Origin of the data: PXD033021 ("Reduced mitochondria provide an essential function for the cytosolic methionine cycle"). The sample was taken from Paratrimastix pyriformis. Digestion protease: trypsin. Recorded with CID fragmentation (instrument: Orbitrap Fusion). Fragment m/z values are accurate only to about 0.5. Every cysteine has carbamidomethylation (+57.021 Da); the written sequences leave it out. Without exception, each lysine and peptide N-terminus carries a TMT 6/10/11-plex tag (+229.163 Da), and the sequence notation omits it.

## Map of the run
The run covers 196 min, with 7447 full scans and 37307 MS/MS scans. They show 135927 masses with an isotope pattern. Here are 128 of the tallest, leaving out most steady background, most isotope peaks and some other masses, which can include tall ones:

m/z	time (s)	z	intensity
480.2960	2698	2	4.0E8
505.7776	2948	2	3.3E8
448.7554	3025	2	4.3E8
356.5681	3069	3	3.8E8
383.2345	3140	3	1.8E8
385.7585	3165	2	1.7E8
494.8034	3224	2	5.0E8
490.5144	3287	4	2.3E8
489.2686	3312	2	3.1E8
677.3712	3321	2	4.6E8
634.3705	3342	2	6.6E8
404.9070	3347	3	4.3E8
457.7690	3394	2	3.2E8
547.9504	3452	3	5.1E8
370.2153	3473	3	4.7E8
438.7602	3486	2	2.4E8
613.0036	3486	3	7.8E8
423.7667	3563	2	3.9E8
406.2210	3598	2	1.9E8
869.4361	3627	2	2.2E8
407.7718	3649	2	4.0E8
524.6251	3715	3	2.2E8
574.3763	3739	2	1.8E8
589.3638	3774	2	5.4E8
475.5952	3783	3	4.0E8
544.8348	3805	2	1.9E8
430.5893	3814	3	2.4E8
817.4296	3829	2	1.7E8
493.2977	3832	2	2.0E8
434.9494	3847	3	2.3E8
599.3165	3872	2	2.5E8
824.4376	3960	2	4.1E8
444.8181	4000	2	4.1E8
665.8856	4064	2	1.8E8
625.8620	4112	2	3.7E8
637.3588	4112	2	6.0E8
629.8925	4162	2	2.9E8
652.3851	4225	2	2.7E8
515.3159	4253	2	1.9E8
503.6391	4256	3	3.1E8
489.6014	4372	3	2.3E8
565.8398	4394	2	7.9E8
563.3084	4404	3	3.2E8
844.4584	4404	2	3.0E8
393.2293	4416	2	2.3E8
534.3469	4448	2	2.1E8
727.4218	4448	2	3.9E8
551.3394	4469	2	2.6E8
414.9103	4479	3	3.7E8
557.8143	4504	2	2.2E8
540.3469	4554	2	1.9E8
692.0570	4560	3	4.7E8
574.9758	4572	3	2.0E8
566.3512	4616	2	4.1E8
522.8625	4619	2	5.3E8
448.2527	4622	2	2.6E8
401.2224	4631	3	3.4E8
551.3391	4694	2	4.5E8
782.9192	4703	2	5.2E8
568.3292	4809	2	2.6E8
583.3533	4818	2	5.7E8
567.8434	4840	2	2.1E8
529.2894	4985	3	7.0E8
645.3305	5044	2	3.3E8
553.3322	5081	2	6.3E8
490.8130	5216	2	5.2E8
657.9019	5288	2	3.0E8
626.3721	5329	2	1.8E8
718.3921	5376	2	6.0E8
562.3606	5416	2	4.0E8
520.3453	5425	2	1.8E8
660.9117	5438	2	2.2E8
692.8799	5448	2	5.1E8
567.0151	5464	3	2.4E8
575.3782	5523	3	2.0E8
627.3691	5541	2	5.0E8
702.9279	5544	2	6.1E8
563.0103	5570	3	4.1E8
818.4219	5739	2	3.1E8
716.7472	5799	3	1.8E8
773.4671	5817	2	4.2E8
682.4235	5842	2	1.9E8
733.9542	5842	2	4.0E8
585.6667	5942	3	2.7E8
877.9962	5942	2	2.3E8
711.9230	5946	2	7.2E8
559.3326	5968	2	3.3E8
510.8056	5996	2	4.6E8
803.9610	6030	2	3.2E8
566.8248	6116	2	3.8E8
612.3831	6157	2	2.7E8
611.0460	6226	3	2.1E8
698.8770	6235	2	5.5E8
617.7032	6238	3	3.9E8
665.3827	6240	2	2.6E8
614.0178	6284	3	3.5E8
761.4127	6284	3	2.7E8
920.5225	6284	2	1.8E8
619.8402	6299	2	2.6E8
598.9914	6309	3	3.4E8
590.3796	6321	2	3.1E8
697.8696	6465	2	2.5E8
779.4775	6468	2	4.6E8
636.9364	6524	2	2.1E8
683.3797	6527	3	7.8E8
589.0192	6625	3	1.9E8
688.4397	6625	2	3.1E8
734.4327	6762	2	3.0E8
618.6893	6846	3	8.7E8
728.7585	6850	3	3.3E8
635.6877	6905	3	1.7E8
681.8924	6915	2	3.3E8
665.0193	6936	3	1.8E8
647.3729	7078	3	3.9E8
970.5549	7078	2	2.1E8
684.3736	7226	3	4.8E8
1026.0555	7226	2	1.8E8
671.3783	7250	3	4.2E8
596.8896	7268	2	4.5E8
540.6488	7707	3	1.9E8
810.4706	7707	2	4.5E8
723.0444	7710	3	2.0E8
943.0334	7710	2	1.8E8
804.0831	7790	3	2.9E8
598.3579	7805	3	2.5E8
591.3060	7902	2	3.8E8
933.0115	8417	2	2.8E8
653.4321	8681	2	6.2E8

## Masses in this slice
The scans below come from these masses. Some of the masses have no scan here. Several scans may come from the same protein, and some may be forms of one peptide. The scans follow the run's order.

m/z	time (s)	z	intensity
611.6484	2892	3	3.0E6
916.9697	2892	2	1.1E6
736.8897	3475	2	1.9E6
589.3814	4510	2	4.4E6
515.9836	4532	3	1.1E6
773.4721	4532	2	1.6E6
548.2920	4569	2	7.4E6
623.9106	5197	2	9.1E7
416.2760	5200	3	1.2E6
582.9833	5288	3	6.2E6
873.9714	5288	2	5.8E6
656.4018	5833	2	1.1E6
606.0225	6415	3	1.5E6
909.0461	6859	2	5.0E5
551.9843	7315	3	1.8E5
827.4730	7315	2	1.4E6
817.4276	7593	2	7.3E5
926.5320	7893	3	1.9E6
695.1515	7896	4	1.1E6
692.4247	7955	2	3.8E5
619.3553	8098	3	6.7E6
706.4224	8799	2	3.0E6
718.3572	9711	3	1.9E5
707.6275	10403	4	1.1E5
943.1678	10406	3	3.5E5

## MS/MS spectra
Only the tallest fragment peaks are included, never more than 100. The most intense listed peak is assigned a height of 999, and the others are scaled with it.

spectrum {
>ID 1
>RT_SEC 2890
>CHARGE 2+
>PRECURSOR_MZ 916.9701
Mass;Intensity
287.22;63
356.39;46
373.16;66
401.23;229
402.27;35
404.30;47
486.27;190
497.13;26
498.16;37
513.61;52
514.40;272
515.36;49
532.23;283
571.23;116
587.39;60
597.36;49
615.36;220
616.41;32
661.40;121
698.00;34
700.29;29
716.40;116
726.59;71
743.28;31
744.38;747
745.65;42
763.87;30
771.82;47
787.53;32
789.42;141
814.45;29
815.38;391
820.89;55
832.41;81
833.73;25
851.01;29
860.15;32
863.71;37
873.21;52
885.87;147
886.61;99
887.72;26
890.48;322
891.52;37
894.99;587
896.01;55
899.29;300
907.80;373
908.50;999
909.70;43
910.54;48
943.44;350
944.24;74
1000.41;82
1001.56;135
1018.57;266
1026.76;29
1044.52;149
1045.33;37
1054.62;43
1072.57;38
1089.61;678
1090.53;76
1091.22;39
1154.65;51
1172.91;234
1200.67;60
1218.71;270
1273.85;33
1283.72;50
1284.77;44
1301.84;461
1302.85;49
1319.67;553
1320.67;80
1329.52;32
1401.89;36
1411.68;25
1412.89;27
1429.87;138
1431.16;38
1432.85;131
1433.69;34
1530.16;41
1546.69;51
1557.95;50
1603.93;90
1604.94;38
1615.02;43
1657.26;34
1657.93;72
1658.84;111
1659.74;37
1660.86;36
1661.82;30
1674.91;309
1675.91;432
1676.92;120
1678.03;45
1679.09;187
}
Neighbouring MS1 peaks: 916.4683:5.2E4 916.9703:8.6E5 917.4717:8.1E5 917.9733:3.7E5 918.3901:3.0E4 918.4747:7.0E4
Peak labels:
404.30: y3
532.23: y4
661.40: y5
789.42: y6
890.48: y7
1018.57: y8
1089.61: y9
1218.71: y10
1319.67: y11
1432.85: y12
1546.69: y13
287.22: b1
401.23: b2
514.40: b3
615.36: b4
744.38: b5
815.38: b6
943.44: b7
1044.52: b8
1301.84: b10
1429.87: b11
1557.95: b12
1658.84: b13
1000.41: y8-H2O
1001.56: y8-NH3
1072.57: y9-NH3
1200.67: y10-H2O
597.36: b4-H2O
1154.65: b9-H2O
1283.72: b10-H2O
1411.68: b11-H2O
373.16: a2
486.27: a3
587.39: a4
716.40: a5
787.53: a6
907.80: p-H2O²⁺
402.27: b2+i
616.41: b4+i
891.52: y7+i
1045.33: b8+i
1090.53: y9+i
1302.85: b10+i
1320.67: y11+i
1433.69: y12+i
1659.74: b13+i
Best hit: GNLTEAQTQEQQTR 99%
From: Uncharacterized protein (PAPYR_4648, A0ABQ8UPB0)

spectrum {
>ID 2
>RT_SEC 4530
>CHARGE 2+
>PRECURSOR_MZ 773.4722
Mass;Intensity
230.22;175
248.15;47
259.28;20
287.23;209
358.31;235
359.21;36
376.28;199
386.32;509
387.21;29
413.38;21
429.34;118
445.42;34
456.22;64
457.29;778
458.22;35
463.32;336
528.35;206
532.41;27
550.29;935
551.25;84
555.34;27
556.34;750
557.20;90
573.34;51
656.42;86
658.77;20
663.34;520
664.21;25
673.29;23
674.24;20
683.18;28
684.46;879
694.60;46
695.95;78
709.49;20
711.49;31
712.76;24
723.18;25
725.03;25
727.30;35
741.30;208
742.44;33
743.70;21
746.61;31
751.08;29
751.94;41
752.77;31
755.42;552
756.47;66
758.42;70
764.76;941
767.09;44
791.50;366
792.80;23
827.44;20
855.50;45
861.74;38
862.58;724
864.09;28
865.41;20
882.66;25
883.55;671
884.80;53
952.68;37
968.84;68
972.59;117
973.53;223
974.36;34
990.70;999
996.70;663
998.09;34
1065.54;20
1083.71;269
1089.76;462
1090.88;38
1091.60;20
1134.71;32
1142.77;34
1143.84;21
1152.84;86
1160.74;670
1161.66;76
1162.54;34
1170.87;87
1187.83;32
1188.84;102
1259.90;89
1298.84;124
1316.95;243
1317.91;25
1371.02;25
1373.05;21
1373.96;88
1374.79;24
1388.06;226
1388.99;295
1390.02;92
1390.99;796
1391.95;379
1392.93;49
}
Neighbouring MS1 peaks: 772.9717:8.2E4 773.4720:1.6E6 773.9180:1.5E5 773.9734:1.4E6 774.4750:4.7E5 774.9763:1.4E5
Peak labels:
376.28: y1
463.32: y2
550.29: y3
663.34: y4
791.50: y5
862.58: y6
990.70: y7
1089.76: y8
1160.74: y9
1259.90: y10
287.23: b1
386.32: b2
457.29: b3
556.34: b4
684.46: b5
755.42: b6
883.55: b7
996.70: b8
1083.71: b9
445.42: y2-H2O
532.41: y3-H2O
972.59: y7-H2O
973.53: y7-NH3
1065.54: b9-H2O
259.28: a1
429.34: a3
528.35: a4
656.42: a5
358.31: a2 or y1-H2O
764.76: p-H2O²⁺
387.21: b2+i
458.22: b3+i
551.25: y3+i
557.20: b4+i
664.21: y4+i
756.47: b6+i
974.36: y7-NH3+i
1090.88: y8+i
1161.66: y9+i
Best hit: GVAVQAQISSK 99%
From: Acetyl-CoA synthetase (PAPYR_6378, A0ABQ8UIG0)

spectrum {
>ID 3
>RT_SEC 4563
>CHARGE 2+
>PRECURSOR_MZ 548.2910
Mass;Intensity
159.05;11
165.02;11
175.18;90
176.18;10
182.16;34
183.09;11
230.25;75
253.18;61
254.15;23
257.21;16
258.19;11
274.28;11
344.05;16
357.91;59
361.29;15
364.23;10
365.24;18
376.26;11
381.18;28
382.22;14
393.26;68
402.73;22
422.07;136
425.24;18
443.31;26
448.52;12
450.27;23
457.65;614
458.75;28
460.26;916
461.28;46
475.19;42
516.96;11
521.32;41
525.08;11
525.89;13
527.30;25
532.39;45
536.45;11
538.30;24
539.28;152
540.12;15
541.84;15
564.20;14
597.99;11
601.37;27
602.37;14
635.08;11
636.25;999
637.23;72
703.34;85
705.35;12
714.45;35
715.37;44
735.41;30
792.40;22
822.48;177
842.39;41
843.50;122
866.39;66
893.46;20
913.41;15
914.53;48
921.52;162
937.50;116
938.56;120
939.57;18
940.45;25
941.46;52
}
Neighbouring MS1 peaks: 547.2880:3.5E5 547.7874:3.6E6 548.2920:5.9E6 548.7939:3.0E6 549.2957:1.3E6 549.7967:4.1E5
Peak labels:
175.18: y1
460.26: y3
703.34: y6
393.26: b1
450.27: b2
521.32: b3
636.25: b4
822.48: b5
921.52: b6
443.31: y3-NH3
539.28: p-H2O²⁺
461.28: y3+i
637.23: b4+i
Best hit: YGADWVR 85%
From: Lamin-B receptor (PAPYR_8642, A0ABQ8UCN0)

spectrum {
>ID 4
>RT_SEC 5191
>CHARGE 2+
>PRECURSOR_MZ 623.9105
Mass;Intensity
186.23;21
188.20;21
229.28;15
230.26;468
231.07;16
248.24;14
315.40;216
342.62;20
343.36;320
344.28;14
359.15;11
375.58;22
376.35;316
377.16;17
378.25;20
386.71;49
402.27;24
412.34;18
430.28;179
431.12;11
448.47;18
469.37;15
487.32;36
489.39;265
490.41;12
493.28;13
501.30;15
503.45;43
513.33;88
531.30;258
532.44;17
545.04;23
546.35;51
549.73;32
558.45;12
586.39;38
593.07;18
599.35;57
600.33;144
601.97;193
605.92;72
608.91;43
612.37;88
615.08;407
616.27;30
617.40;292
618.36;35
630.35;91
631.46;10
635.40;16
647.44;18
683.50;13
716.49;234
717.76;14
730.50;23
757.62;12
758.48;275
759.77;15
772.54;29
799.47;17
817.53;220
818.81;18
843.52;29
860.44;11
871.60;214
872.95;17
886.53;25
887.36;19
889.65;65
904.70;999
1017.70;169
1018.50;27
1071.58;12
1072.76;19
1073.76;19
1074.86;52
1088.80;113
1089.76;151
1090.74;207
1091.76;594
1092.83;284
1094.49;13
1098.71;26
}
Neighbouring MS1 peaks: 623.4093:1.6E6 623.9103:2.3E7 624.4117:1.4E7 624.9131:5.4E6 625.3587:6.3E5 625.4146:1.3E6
Peak labels:
376.35: y1
489.39: y2
617.40: y3
716.49: y4
817.53: y5
904.70: y6
343.36: b1
430.28: b2
531.30: b3
630.35: b4
758.48: b5
871.60: b6
599.35: y3-H2O
600.33: y3-NH3
886.53: y6-H2O
513.33: b3-H2O
612.37: b4-H2O
315.40: a1
402.27: a2
503.45: a3
730.50: a5
843.52: a6
615.08: p-H2O²⁺
377.16: y1+i
431.12: b2+i
490.41: y2+i
532.44: b3+i
618.36: y3+i
631.46: b4+i
Best hit: ISTVQLK 99%
From: Acetyl-CoA synthetase (PAPYR_6378, A0ABQ8UIG0)

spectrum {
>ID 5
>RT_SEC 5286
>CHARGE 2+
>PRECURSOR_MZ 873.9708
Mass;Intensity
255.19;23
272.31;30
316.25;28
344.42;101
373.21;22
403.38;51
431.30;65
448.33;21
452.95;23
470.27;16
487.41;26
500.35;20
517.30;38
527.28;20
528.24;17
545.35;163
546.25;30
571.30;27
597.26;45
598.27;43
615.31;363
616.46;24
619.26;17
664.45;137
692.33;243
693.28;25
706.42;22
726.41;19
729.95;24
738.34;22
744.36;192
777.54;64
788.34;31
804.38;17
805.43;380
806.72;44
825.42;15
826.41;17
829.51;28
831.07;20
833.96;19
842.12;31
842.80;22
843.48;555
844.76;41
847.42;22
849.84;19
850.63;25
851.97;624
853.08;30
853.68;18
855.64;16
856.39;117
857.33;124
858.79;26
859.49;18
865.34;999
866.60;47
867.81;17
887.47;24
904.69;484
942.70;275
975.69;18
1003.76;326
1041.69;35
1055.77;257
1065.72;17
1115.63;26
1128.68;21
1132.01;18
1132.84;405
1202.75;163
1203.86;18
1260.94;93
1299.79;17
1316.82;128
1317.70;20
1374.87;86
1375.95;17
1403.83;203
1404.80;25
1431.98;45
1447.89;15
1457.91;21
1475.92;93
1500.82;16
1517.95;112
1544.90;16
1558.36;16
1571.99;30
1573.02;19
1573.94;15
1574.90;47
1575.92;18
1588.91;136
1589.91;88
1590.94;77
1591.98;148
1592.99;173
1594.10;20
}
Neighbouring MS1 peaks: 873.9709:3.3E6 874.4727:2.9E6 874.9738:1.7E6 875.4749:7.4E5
Peak labels:
272.31: y2
373.21: y3
487.41: y4
615.31: y5
744.36: y6
843.48: y7
942.70: y8
1055.77: y9
1202.75: y10
1316.82: y11
1403.83: y12
344.42: b1
431.30: b2
545.35: b3
692.33: b4
805.43: b5
904.69: b6
1003.76: b7
1132.84: b8
1260.94: b9
1374.87: b10
1475.92: b11
255.19: y2-NH3
527.28: b3-H2O
788.34: b5-NH3
887.47: b6-NH3
1115.63: b8-NH3
1457.91: b11-H2O
316.25: a1
403.38: a2
517.30: a3
664.45: a4
777.54: a5
865.34: p-H2O²⁺
546.25: b3+i
616.46: y5+i
693.28: b4+i
1203.86: y10+i
1317.70: y11+i
1375.95: b10+i
1404.80: y12+i
Best hit: NSNFLVVEQNTPR 99%
From: V-type proton ATPase subunit F (PAPYR_10878, A0ABQ8UA00)

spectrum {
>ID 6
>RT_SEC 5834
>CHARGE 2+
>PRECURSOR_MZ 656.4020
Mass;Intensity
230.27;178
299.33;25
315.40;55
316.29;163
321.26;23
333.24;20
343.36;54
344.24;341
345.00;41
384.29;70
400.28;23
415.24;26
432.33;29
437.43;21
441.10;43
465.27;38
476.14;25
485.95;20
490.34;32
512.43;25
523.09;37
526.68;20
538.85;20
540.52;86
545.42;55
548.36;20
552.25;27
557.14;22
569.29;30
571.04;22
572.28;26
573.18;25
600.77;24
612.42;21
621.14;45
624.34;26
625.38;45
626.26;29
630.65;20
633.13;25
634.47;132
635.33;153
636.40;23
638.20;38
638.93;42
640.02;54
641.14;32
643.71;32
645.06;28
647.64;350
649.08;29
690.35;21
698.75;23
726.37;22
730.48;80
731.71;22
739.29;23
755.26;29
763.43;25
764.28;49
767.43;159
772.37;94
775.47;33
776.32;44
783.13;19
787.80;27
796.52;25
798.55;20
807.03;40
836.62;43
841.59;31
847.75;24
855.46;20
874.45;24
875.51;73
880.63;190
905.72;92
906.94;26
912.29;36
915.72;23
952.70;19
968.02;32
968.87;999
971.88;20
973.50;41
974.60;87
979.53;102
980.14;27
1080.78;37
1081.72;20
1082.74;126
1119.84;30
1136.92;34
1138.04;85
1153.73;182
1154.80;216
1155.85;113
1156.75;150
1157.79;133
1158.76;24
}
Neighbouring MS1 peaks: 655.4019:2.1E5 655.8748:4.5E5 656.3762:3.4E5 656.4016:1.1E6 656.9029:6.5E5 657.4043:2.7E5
Peak labels:
333.24: y3
432.33: y4
545.42: y5
772.37: y7
968.87: y9
344.24: b1
540.52: b3
767.43: b5
880.63: b6
979.53: b7
1080.78: b8
1119.84: b9-H2O
316.29: a1
512.43: a3
647.64: p-H2O²⁺
1081.72: b8+i
Best hit: NPVNILVTGR 99%
From: Uncharacterized protein (PAPYR_1220, A0ABQ8UU40)

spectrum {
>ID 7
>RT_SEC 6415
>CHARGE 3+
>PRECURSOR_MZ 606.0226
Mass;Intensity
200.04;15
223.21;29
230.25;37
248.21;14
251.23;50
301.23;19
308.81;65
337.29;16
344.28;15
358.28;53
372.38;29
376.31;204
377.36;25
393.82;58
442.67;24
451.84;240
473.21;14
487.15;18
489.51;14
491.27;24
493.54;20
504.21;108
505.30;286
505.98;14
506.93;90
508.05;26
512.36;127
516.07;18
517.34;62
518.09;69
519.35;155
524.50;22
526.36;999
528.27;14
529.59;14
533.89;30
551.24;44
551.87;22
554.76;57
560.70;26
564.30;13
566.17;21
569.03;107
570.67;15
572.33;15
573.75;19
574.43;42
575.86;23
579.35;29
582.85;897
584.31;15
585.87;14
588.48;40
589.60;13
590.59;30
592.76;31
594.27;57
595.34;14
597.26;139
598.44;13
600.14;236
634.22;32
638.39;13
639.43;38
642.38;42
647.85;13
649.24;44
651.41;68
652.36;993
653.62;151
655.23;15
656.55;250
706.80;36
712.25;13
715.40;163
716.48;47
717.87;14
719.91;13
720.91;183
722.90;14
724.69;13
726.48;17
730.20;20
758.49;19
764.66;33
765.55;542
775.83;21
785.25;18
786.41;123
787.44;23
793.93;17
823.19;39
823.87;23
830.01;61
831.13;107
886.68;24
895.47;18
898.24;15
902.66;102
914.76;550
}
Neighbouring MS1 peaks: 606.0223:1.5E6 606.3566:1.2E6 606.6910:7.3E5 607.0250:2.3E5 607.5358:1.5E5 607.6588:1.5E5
Peak labels:
376.31: y1
505.30: y2
652.36: y3
765.55: y4
902.66: y5
451.84: y5²⁺
372.38: b2
519.35: b3
715.40: b5
786.41: b6
914.76: b7
526.36: b8²⁺
582.85: b9²⁺
656.55: b10²⁺
720.91: b11²⁺
506.93: y6-H2O²⁺
600.14: p-H2O³⁺
377.36: y1+i
716.48: b5+i
787.44: b6+i
Best hit: AAFPVAQHLFEK 99%
From: Acetyl-CoA synthetase (PAPYR_6378, A0ABQ8UIG0)

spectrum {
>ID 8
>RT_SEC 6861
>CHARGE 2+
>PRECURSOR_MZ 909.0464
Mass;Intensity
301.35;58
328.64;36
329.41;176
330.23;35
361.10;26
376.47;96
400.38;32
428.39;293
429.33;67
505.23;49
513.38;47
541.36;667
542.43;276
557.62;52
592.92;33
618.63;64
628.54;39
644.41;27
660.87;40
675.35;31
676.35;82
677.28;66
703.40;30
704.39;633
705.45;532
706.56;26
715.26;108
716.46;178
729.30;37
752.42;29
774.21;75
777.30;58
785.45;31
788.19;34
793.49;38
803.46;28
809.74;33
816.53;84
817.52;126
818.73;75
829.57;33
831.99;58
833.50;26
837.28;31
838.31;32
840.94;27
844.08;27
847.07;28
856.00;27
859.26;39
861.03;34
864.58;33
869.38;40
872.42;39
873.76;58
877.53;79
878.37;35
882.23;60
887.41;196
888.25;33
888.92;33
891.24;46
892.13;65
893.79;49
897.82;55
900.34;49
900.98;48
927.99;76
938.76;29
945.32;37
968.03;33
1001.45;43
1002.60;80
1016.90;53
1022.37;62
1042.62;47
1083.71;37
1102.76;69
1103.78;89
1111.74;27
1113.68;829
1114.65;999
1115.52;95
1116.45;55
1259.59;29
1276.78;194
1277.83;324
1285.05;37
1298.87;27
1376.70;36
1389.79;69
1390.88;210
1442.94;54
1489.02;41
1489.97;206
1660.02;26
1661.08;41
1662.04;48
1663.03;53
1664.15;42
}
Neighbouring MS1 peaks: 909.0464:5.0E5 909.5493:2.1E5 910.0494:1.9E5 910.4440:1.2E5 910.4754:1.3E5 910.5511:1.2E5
Peak labels:
376.47: y1
505.23: y2
618.63: y3
715.26: y4
816.53: y5
1113.68: y8
1276.78: y9
1389.79: y10
1489.02: y11
329.41: b1
428.39: b2
541.36: b3
704.39: b4
1102.76: b8
301.35: a1
400.38: a2
513.38: a3
676.35: a4
429.33: b2+i
542.43: b3+i
Best hit: VVLYPAETPIEK 99%
From: Acetyl-CoA synthetase (PAPYR_6378, A0ABQ8UIG0)

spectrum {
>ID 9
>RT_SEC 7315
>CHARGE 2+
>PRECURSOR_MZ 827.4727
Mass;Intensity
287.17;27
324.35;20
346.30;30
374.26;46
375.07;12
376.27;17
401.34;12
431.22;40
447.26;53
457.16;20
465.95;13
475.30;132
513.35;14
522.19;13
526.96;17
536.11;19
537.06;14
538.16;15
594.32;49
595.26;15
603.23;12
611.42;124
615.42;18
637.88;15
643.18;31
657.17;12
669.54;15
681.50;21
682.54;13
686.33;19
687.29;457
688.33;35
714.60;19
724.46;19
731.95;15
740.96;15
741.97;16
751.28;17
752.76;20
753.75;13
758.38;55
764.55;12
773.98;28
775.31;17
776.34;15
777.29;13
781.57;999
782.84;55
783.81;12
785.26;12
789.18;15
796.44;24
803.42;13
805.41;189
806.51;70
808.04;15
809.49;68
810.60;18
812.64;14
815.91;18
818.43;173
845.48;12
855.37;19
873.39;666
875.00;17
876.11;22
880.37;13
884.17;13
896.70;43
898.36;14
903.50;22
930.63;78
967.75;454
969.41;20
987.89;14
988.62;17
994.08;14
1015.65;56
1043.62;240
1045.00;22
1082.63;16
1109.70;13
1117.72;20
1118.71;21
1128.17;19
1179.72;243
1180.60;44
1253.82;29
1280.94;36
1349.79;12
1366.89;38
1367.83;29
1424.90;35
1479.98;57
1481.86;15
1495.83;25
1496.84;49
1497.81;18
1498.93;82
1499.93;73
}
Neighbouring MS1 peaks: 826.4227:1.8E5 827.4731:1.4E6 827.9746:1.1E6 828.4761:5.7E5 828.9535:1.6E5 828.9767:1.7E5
Peak labels:
611.42: y5
781.57: y7
896.70: y8
967.75: y9
1179.72: y11
1280.94: y12
287.17: b1
374.26: b2
475.30: b3
687.29: b5
758.38: b6
873.39: b7
930.63: b8
1043.62: b9
1253.82: b11
1366.89: b12
1479.98: b13
594.32: y5-NH3
346.30: a2
447.26: a3
1015.65: a9
818.43: p-H2O²⁺
375.07: b2+i
595.26: y5-NH3+i
688.33: b5+i
1180.60: y11+i
Best hit: GSTPDADGLPLLLR 99%
From: Uncharacterized protein (PAPYR_8014, A0ABQ8UG89)

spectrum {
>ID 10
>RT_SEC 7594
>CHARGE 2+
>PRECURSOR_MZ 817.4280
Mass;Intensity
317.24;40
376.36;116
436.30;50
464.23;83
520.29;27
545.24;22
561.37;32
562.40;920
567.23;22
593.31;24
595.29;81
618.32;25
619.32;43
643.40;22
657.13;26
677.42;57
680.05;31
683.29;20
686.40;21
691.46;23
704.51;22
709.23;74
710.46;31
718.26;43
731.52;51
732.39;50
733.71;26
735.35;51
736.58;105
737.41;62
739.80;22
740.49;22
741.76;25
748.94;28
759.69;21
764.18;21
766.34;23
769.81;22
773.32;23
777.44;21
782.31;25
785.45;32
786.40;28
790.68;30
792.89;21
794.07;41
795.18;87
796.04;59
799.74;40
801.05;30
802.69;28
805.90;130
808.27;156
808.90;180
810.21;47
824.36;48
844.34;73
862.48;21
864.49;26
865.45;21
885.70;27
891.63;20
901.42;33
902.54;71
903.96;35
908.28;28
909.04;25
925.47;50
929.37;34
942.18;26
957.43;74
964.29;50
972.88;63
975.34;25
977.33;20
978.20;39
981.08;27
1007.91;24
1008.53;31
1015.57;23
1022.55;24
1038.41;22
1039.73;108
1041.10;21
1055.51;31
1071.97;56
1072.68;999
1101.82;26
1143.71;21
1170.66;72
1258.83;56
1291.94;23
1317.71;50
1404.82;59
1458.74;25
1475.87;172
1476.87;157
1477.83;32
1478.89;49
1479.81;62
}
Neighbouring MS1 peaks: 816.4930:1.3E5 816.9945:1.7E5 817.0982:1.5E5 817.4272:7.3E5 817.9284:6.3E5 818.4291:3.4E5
Peak labels:
376.36: y1
562.40: y2
677.42: y3
925.47: y5
1039.73: y6
1170.66: y7
1317.71: y8
317.24: b1
464.23: b2
595.29: b3
957.43: b6
1072.68: b7
1022.55: y6-NH3
691.46: b4-H2O
1055.51: b7-NH3
436.30: a2
808.27: p-H2O²⁺
Best hit: SFMNTFDWK 99%
From: Lamin-B receptor (PAPYR_8642, A0ABQ8UCN0)

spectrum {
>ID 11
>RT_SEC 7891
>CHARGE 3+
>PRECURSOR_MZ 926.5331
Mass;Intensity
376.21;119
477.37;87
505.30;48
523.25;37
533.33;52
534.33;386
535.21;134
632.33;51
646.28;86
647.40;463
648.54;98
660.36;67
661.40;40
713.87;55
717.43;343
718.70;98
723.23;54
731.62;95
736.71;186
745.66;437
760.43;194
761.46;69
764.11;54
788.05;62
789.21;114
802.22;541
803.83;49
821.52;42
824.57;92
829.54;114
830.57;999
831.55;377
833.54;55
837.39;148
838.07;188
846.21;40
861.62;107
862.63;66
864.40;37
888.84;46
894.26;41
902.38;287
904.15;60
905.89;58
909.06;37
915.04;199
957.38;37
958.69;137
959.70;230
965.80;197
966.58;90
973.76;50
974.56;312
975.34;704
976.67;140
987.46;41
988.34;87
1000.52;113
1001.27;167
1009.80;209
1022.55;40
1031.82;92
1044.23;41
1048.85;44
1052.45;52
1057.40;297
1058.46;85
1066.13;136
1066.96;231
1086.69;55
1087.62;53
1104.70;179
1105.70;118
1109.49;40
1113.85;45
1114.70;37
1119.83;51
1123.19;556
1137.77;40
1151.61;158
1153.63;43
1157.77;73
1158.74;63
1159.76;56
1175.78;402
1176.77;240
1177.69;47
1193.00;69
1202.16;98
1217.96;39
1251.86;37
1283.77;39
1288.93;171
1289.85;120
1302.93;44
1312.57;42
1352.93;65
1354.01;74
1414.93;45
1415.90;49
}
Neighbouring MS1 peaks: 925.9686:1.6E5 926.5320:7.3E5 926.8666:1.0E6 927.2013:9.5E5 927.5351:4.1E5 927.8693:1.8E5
Peak labels:
376.21: y1
477.37: y2
534.33: y3
647.40: y4
760.43: y5
861.62: y6
1104.70: y8
1175.78: y9
1288.93: y10
764.11: y12²⁺
974.56: y16²⁺
1066.96: y18²⁺
533.33: b3
646.28: b4
717.43: b5
830.57: b6
1137.77: b9
1251.86: b10
1352.93: b11
745.66: b12²⁺
802.22: b13²⁺
837.39: b14²⁺
902.38: b15²⁺
1009.80: b17²⁺
1066.13: b18²⁺
1151.61: b20²⁺
1202.16: b21²⁺
1086.69: y8-H2O
965.80: y16-H2O²⁺
736.71: b12-H2O²⁺
1000.52: b17-H2O²⁺
505.30: a3
535.21: y3+i
648.54: y4+i
761.46: y5+i
831.55: b6+i
862.63: y6+i
1105.70: y8+i
1176.77: y9+i
1289.85: y10+i
Best hit: DTSLALPPLNTHLAENTILGTK 99%
From: Acetyl-CoA synthetase (PAPYR_6378, A0ABQ8UIG0)

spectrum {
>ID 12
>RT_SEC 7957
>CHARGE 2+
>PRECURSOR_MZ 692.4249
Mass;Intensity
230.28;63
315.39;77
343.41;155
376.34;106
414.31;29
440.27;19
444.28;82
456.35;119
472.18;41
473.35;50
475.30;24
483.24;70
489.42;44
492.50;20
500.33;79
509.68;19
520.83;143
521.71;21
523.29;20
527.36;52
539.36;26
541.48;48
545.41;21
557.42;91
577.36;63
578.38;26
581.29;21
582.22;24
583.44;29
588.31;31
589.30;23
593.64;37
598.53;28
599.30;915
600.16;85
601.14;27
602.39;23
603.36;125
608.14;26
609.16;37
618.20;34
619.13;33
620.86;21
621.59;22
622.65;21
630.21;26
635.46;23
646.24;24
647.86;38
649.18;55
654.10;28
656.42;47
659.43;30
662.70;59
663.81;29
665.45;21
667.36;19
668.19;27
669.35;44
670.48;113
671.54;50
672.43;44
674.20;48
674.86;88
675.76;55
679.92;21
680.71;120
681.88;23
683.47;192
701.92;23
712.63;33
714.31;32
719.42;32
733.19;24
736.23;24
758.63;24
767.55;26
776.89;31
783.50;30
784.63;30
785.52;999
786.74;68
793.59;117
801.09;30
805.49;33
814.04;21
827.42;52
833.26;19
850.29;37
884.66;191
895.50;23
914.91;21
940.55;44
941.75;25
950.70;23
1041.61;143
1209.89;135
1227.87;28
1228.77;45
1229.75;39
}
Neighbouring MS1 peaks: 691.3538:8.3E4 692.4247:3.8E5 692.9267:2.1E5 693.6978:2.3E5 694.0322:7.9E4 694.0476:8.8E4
Peak labels:
500.33: y4
599.30: y5
714.31: y6
827.42: y7
940.55: y8
1041.61: y9
343.41: b1
444.28: b2
557.42: b3
670.48: b4
785.52: b5
884.66: b6
1209.89: b9
483.24: y4-NH3
539.36: b3-H2O
767.55: b5-H2O
683.47: p-H2O²⁺
600.16: y5+i
671.54: b4+i
941.75: y8+i
Best hit: LTILDVPLDR 99%
From: Uncharacterized protein (PAPYR_8014, A0ABQ8UG89)

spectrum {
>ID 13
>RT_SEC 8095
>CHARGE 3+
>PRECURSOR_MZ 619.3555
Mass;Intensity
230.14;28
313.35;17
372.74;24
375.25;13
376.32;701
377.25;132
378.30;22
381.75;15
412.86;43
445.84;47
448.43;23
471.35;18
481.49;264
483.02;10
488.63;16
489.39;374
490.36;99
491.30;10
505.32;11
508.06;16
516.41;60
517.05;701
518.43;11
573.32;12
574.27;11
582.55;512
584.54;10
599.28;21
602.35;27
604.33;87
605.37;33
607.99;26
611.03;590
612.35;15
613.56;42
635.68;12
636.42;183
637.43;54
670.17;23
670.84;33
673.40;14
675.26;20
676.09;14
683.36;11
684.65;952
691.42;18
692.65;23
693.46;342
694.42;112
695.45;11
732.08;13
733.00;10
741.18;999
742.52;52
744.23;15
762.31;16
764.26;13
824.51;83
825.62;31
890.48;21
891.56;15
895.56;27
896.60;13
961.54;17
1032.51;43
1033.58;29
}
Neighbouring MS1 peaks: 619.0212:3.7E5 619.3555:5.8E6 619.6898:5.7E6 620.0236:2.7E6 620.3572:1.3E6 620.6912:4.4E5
Peak labels:
376.32: y1
489.39: y2
636.42: y3
693.46: y4
824.51: y5
412.86: y5²⁺
895.56: y6
604.33: b4
890.48: b7
445.84: b7²⁺
961.54: b8
481.49: b8²⁺
1032.51: b9
517.05: b9²⁺
582.55: b10²⁺
611.03: b11²⁺
684.65: b12²⁺
741.18: b13²⁺
613.56: p-H2O³⁺
490.36: y2+i
605.37: b4+i
637.43: y3+i
694.42: y4+i
825.62: y5+i
891.56: b7+i
896.60: y6+i
1033.58: b9+i
Best hit: FAGVSAQAAMGFLK 99%
From: Acetyl-CoA synthetase (PAPYR_6378, A0ABQ8UIG0)

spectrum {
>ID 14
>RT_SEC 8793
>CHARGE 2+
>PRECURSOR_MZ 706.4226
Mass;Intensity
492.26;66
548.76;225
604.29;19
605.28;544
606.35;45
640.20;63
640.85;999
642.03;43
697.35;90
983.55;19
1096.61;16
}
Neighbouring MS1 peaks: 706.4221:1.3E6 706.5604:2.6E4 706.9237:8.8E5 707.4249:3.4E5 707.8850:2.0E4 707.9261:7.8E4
Peak labels:
983.55: b8
1096.61: b9
697.35: p-H2O²⁺
Best hit: APVQASAELLAL 60%
From: Acetyl-CoA synthetase (PAPYR_6378, A0ABQ8UIG0), if the peptide is right

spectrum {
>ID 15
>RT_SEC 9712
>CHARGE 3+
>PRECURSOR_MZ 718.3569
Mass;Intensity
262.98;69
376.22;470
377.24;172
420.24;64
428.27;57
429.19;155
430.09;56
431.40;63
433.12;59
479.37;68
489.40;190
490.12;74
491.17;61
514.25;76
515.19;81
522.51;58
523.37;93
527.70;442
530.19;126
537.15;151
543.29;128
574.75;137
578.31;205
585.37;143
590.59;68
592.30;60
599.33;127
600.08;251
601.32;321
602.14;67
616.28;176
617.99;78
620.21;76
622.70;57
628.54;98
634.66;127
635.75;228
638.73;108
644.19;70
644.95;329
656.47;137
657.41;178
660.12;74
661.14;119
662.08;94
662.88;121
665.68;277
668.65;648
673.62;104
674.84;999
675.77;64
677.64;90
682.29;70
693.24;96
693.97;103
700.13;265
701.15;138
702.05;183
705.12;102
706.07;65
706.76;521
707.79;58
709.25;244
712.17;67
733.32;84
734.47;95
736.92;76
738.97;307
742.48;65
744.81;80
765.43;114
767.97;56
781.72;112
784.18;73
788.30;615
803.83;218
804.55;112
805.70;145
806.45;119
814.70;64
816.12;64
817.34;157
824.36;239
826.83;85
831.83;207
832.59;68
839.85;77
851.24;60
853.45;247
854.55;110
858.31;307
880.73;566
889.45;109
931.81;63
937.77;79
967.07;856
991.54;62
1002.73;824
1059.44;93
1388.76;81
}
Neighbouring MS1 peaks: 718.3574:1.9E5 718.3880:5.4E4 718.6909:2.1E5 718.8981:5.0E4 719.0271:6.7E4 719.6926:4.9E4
Peak labels:
420.24: y4
578.31: y6
734.47: y8
616.28: b4
601.32: b10²⁺
674.84: b11²⁺
738.97: b13²⁺
788.30: b14²⁺
831.83: b15²⁺
967.07: b18²⁺
1002.73: b19²⁺
592.30: b10-H2O²⁺
858.31: b16-H2O²⁺
Best hit: GDDVPAAQAFFAGVSAQAAM 90%
From: Acetyl-CoA synthetase (PAPYR_6378, A0ABQ8UIG0)

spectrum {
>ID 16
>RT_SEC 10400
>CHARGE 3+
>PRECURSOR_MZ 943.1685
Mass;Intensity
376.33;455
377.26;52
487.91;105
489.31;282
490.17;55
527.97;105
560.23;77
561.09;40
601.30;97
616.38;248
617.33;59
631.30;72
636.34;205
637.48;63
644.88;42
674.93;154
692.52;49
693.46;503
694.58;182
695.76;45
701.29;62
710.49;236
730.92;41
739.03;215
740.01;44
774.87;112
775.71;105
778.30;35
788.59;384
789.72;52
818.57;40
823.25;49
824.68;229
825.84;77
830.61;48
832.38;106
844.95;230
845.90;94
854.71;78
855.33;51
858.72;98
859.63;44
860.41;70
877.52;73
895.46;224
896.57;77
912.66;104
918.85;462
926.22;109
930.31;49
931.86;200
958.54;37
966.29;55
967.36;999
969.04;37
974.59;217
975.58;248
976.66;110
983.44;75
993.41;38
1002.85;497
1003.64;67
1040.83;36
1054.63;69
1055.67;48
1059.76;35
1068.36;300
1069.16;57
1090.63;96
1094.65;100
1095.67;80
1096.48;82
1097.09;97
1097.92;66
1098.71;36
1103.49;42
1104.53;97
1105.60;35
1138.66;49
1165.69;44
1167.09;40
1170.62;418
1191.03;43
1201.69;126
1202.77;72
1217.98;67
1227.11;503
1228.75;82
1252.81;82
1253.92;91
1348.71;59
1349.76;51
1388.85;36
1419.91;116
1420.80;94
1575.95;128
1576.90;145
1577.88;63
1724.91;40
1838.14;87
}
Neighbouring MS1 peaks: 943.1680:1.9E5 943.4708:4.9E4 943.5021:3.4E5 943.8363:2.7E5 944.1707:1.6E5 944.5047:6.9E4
Against scan 15, this peptide measures about 674.43 Da heavier. Recurring here: scan 15's b4, b11²⁺, b13²⁺, b14²⁺, b18²⁺ and b19²⁺. Moved by the same mass: that scan's y4 to 1094.65 (y8 here), y6 to 1252.81 (y10 here).
Peak labels:
376.33: y1
636.34: y3
693.46: y4
824.68: y5
895.46: y6
1094.65: y8
1165.69: y9
1252.81: y10
616.38: b4
855.33: b7
983.44: b8
1054.63: b9
527.97: b9²⁺
1201.69: b10
1348.71: b11
674.93: b11²⁺
1419.91: b12
710.49: b12²⁺
739.03: b13²⁺
1575.95: b14
788.59: b14²⁺
832.38: b15²⁺
931.86: b17²⁺
967.36: b18²⁺
1002.85: b19²⁺
1068.36: b20²⁺
1096.48: b21²⁺
877.52: y6-H2O
858.72: b16-H2O²⁺
489.31: y2 or a3
377.26: y1+i
617.33: b4+i
637.48: y3+i
694.58: y4+i
825.84: y5+i
896.57: y6+i
1055.67: b9+i
1095.67: y8+i
1202.77: b10+i
1349.76: b11+i
1420.80: b12+i
1576.90: b14+i
Best hit: GDDVPAAQAFFAGVSAQAAMGFLK 99%
From: Acetyl-CoA synthetase (PAPYR_6378, A0ABQ8UIG0)

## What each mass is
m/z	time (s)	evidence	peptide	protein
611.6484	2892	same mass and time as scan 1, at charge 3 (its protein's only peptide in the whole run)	GNLTEAQTQEQQTR	Uncharacterized protein (A0ABQ8UPB0) (rests on one peptide)
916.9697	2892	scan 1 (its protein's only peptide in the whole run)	GNLTEAQTQEQQTR	Uncharacterized protein (A0ABQ8UPB0) (rests on one peptide)
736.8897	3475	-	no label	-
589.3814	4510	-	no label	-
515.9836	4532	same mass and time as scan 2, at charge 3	GVAVQAQISSK	Acetyl-CoA synthetase (A0ABQ8UIG0)
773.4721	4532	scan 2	GVAVQAQISSK	Acetyl-CoA synthetase (A0ABQ8UIG0)
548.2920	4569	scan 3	YGADWVR	Lamin-B receptor (A0ABQ8UCN0)
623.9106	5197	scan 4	ISTVQLK	Acetyl-CoA synthetase (A0ABQ8UIG0)
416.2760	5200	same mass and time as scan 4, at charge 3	ISTVQLK	Acetyl-CoA synthetase (A0ABQ8UIG0)
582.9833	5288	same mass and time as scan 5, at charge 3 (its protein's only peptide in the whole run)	NSNFLVVEQNTPR	V-type proton ATPase subunit F (A0ABQ8UA00) (rests on one peptide)
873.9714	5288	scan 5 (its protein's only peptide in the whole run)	NSNFLVVEQNTPR	V-type proton ATPase subunit F (A0ABQ8UA00) (rests on one peptide)
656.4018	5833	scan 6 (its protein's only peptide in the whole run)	NPVNILVTGR	Uncharacterized protein (A0ABQ8UU40) (rests on one peptide)
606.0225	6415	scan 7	AAFPVAQHLFEK	Acetyl-CoA synthetase (A0ABQ8UIG0)
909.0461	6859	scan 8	VVLYPAETPIEK	Acetyl-CoA synthetase (A0ABQ8UIG0)
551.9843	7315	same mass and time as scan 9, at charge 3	GSTPDADGLPLLLR	Uncharacterized protein (A0ABQ8UG89)
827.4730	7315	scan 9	GSTPDADGLPLLLR	Uncharacterized protein (A0ABQ8UG89)
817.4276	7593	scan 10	SFMNTFDWK	Lamin-B receptor (A0ABQ8UCN0)
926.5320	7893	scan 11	DTSLALPPLNTHLAENTILGTK	Acetyl-CoA synthetase (A0ABQ8UIG0)
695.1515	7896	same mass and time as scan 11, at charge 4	DTSLALPPLNTHLAENTILGTK	Acetyl-CoA synthetase (A0ABQ8UIG0)
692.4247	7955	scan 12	LTILDVPLDR	Uncharacterized protein (A0ABQ8UG89)
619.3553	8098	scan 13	FAGVSAQAAMGFLK	Acetyl-CoA synthetase (A0ABQ8UIG0)
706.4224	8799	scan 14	APVQASAELLAL (uncertain)	Acetyl-CoA synthetase (A0ABQ8UIG0), if the peptide is right
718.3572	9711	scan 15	GDDVPAAQAFFAGVSAQAAM	Acetyl-CoA synthetase (A0ABQ8UIG0)
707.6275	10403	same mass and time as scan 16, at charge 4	GDDVPAAQAFFAGVSAQAAMGFLK	Acetyl-CoA synthetase (A0ABQ8UIG0)
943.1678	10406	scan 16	GDDVPAAQAFFAGVSAQAAMGFLK	Acetyl-CoA synthetase (A0ABQ8UIG0)

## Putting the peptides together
- Scans 2, 4, 7, 8, 11, 13, 15 and 16: 8 peptides of Acetyl-CoA synthetase (PAPYR_6378, A0ABQ8UIG0). These scans cover residues 583-593, 625-646, 704-715, 729-735, 747-770 and 868-879 of its 901 residues. Scan 14 may belong here too.
- Scans 3 and 10: 2 peptides of Lamin-B receptor (PAPYR_8642, A0ABQ8UCN0). These scans cover residues 186-194 and 405-411 of its 425 residues.
- Scans 9 and 12: 2 peptides of Uncharacterized protein (PAPYR_8014, A0ABQ8UG89). These scans cover residues 141-154 and 317-326 of its 455 residues.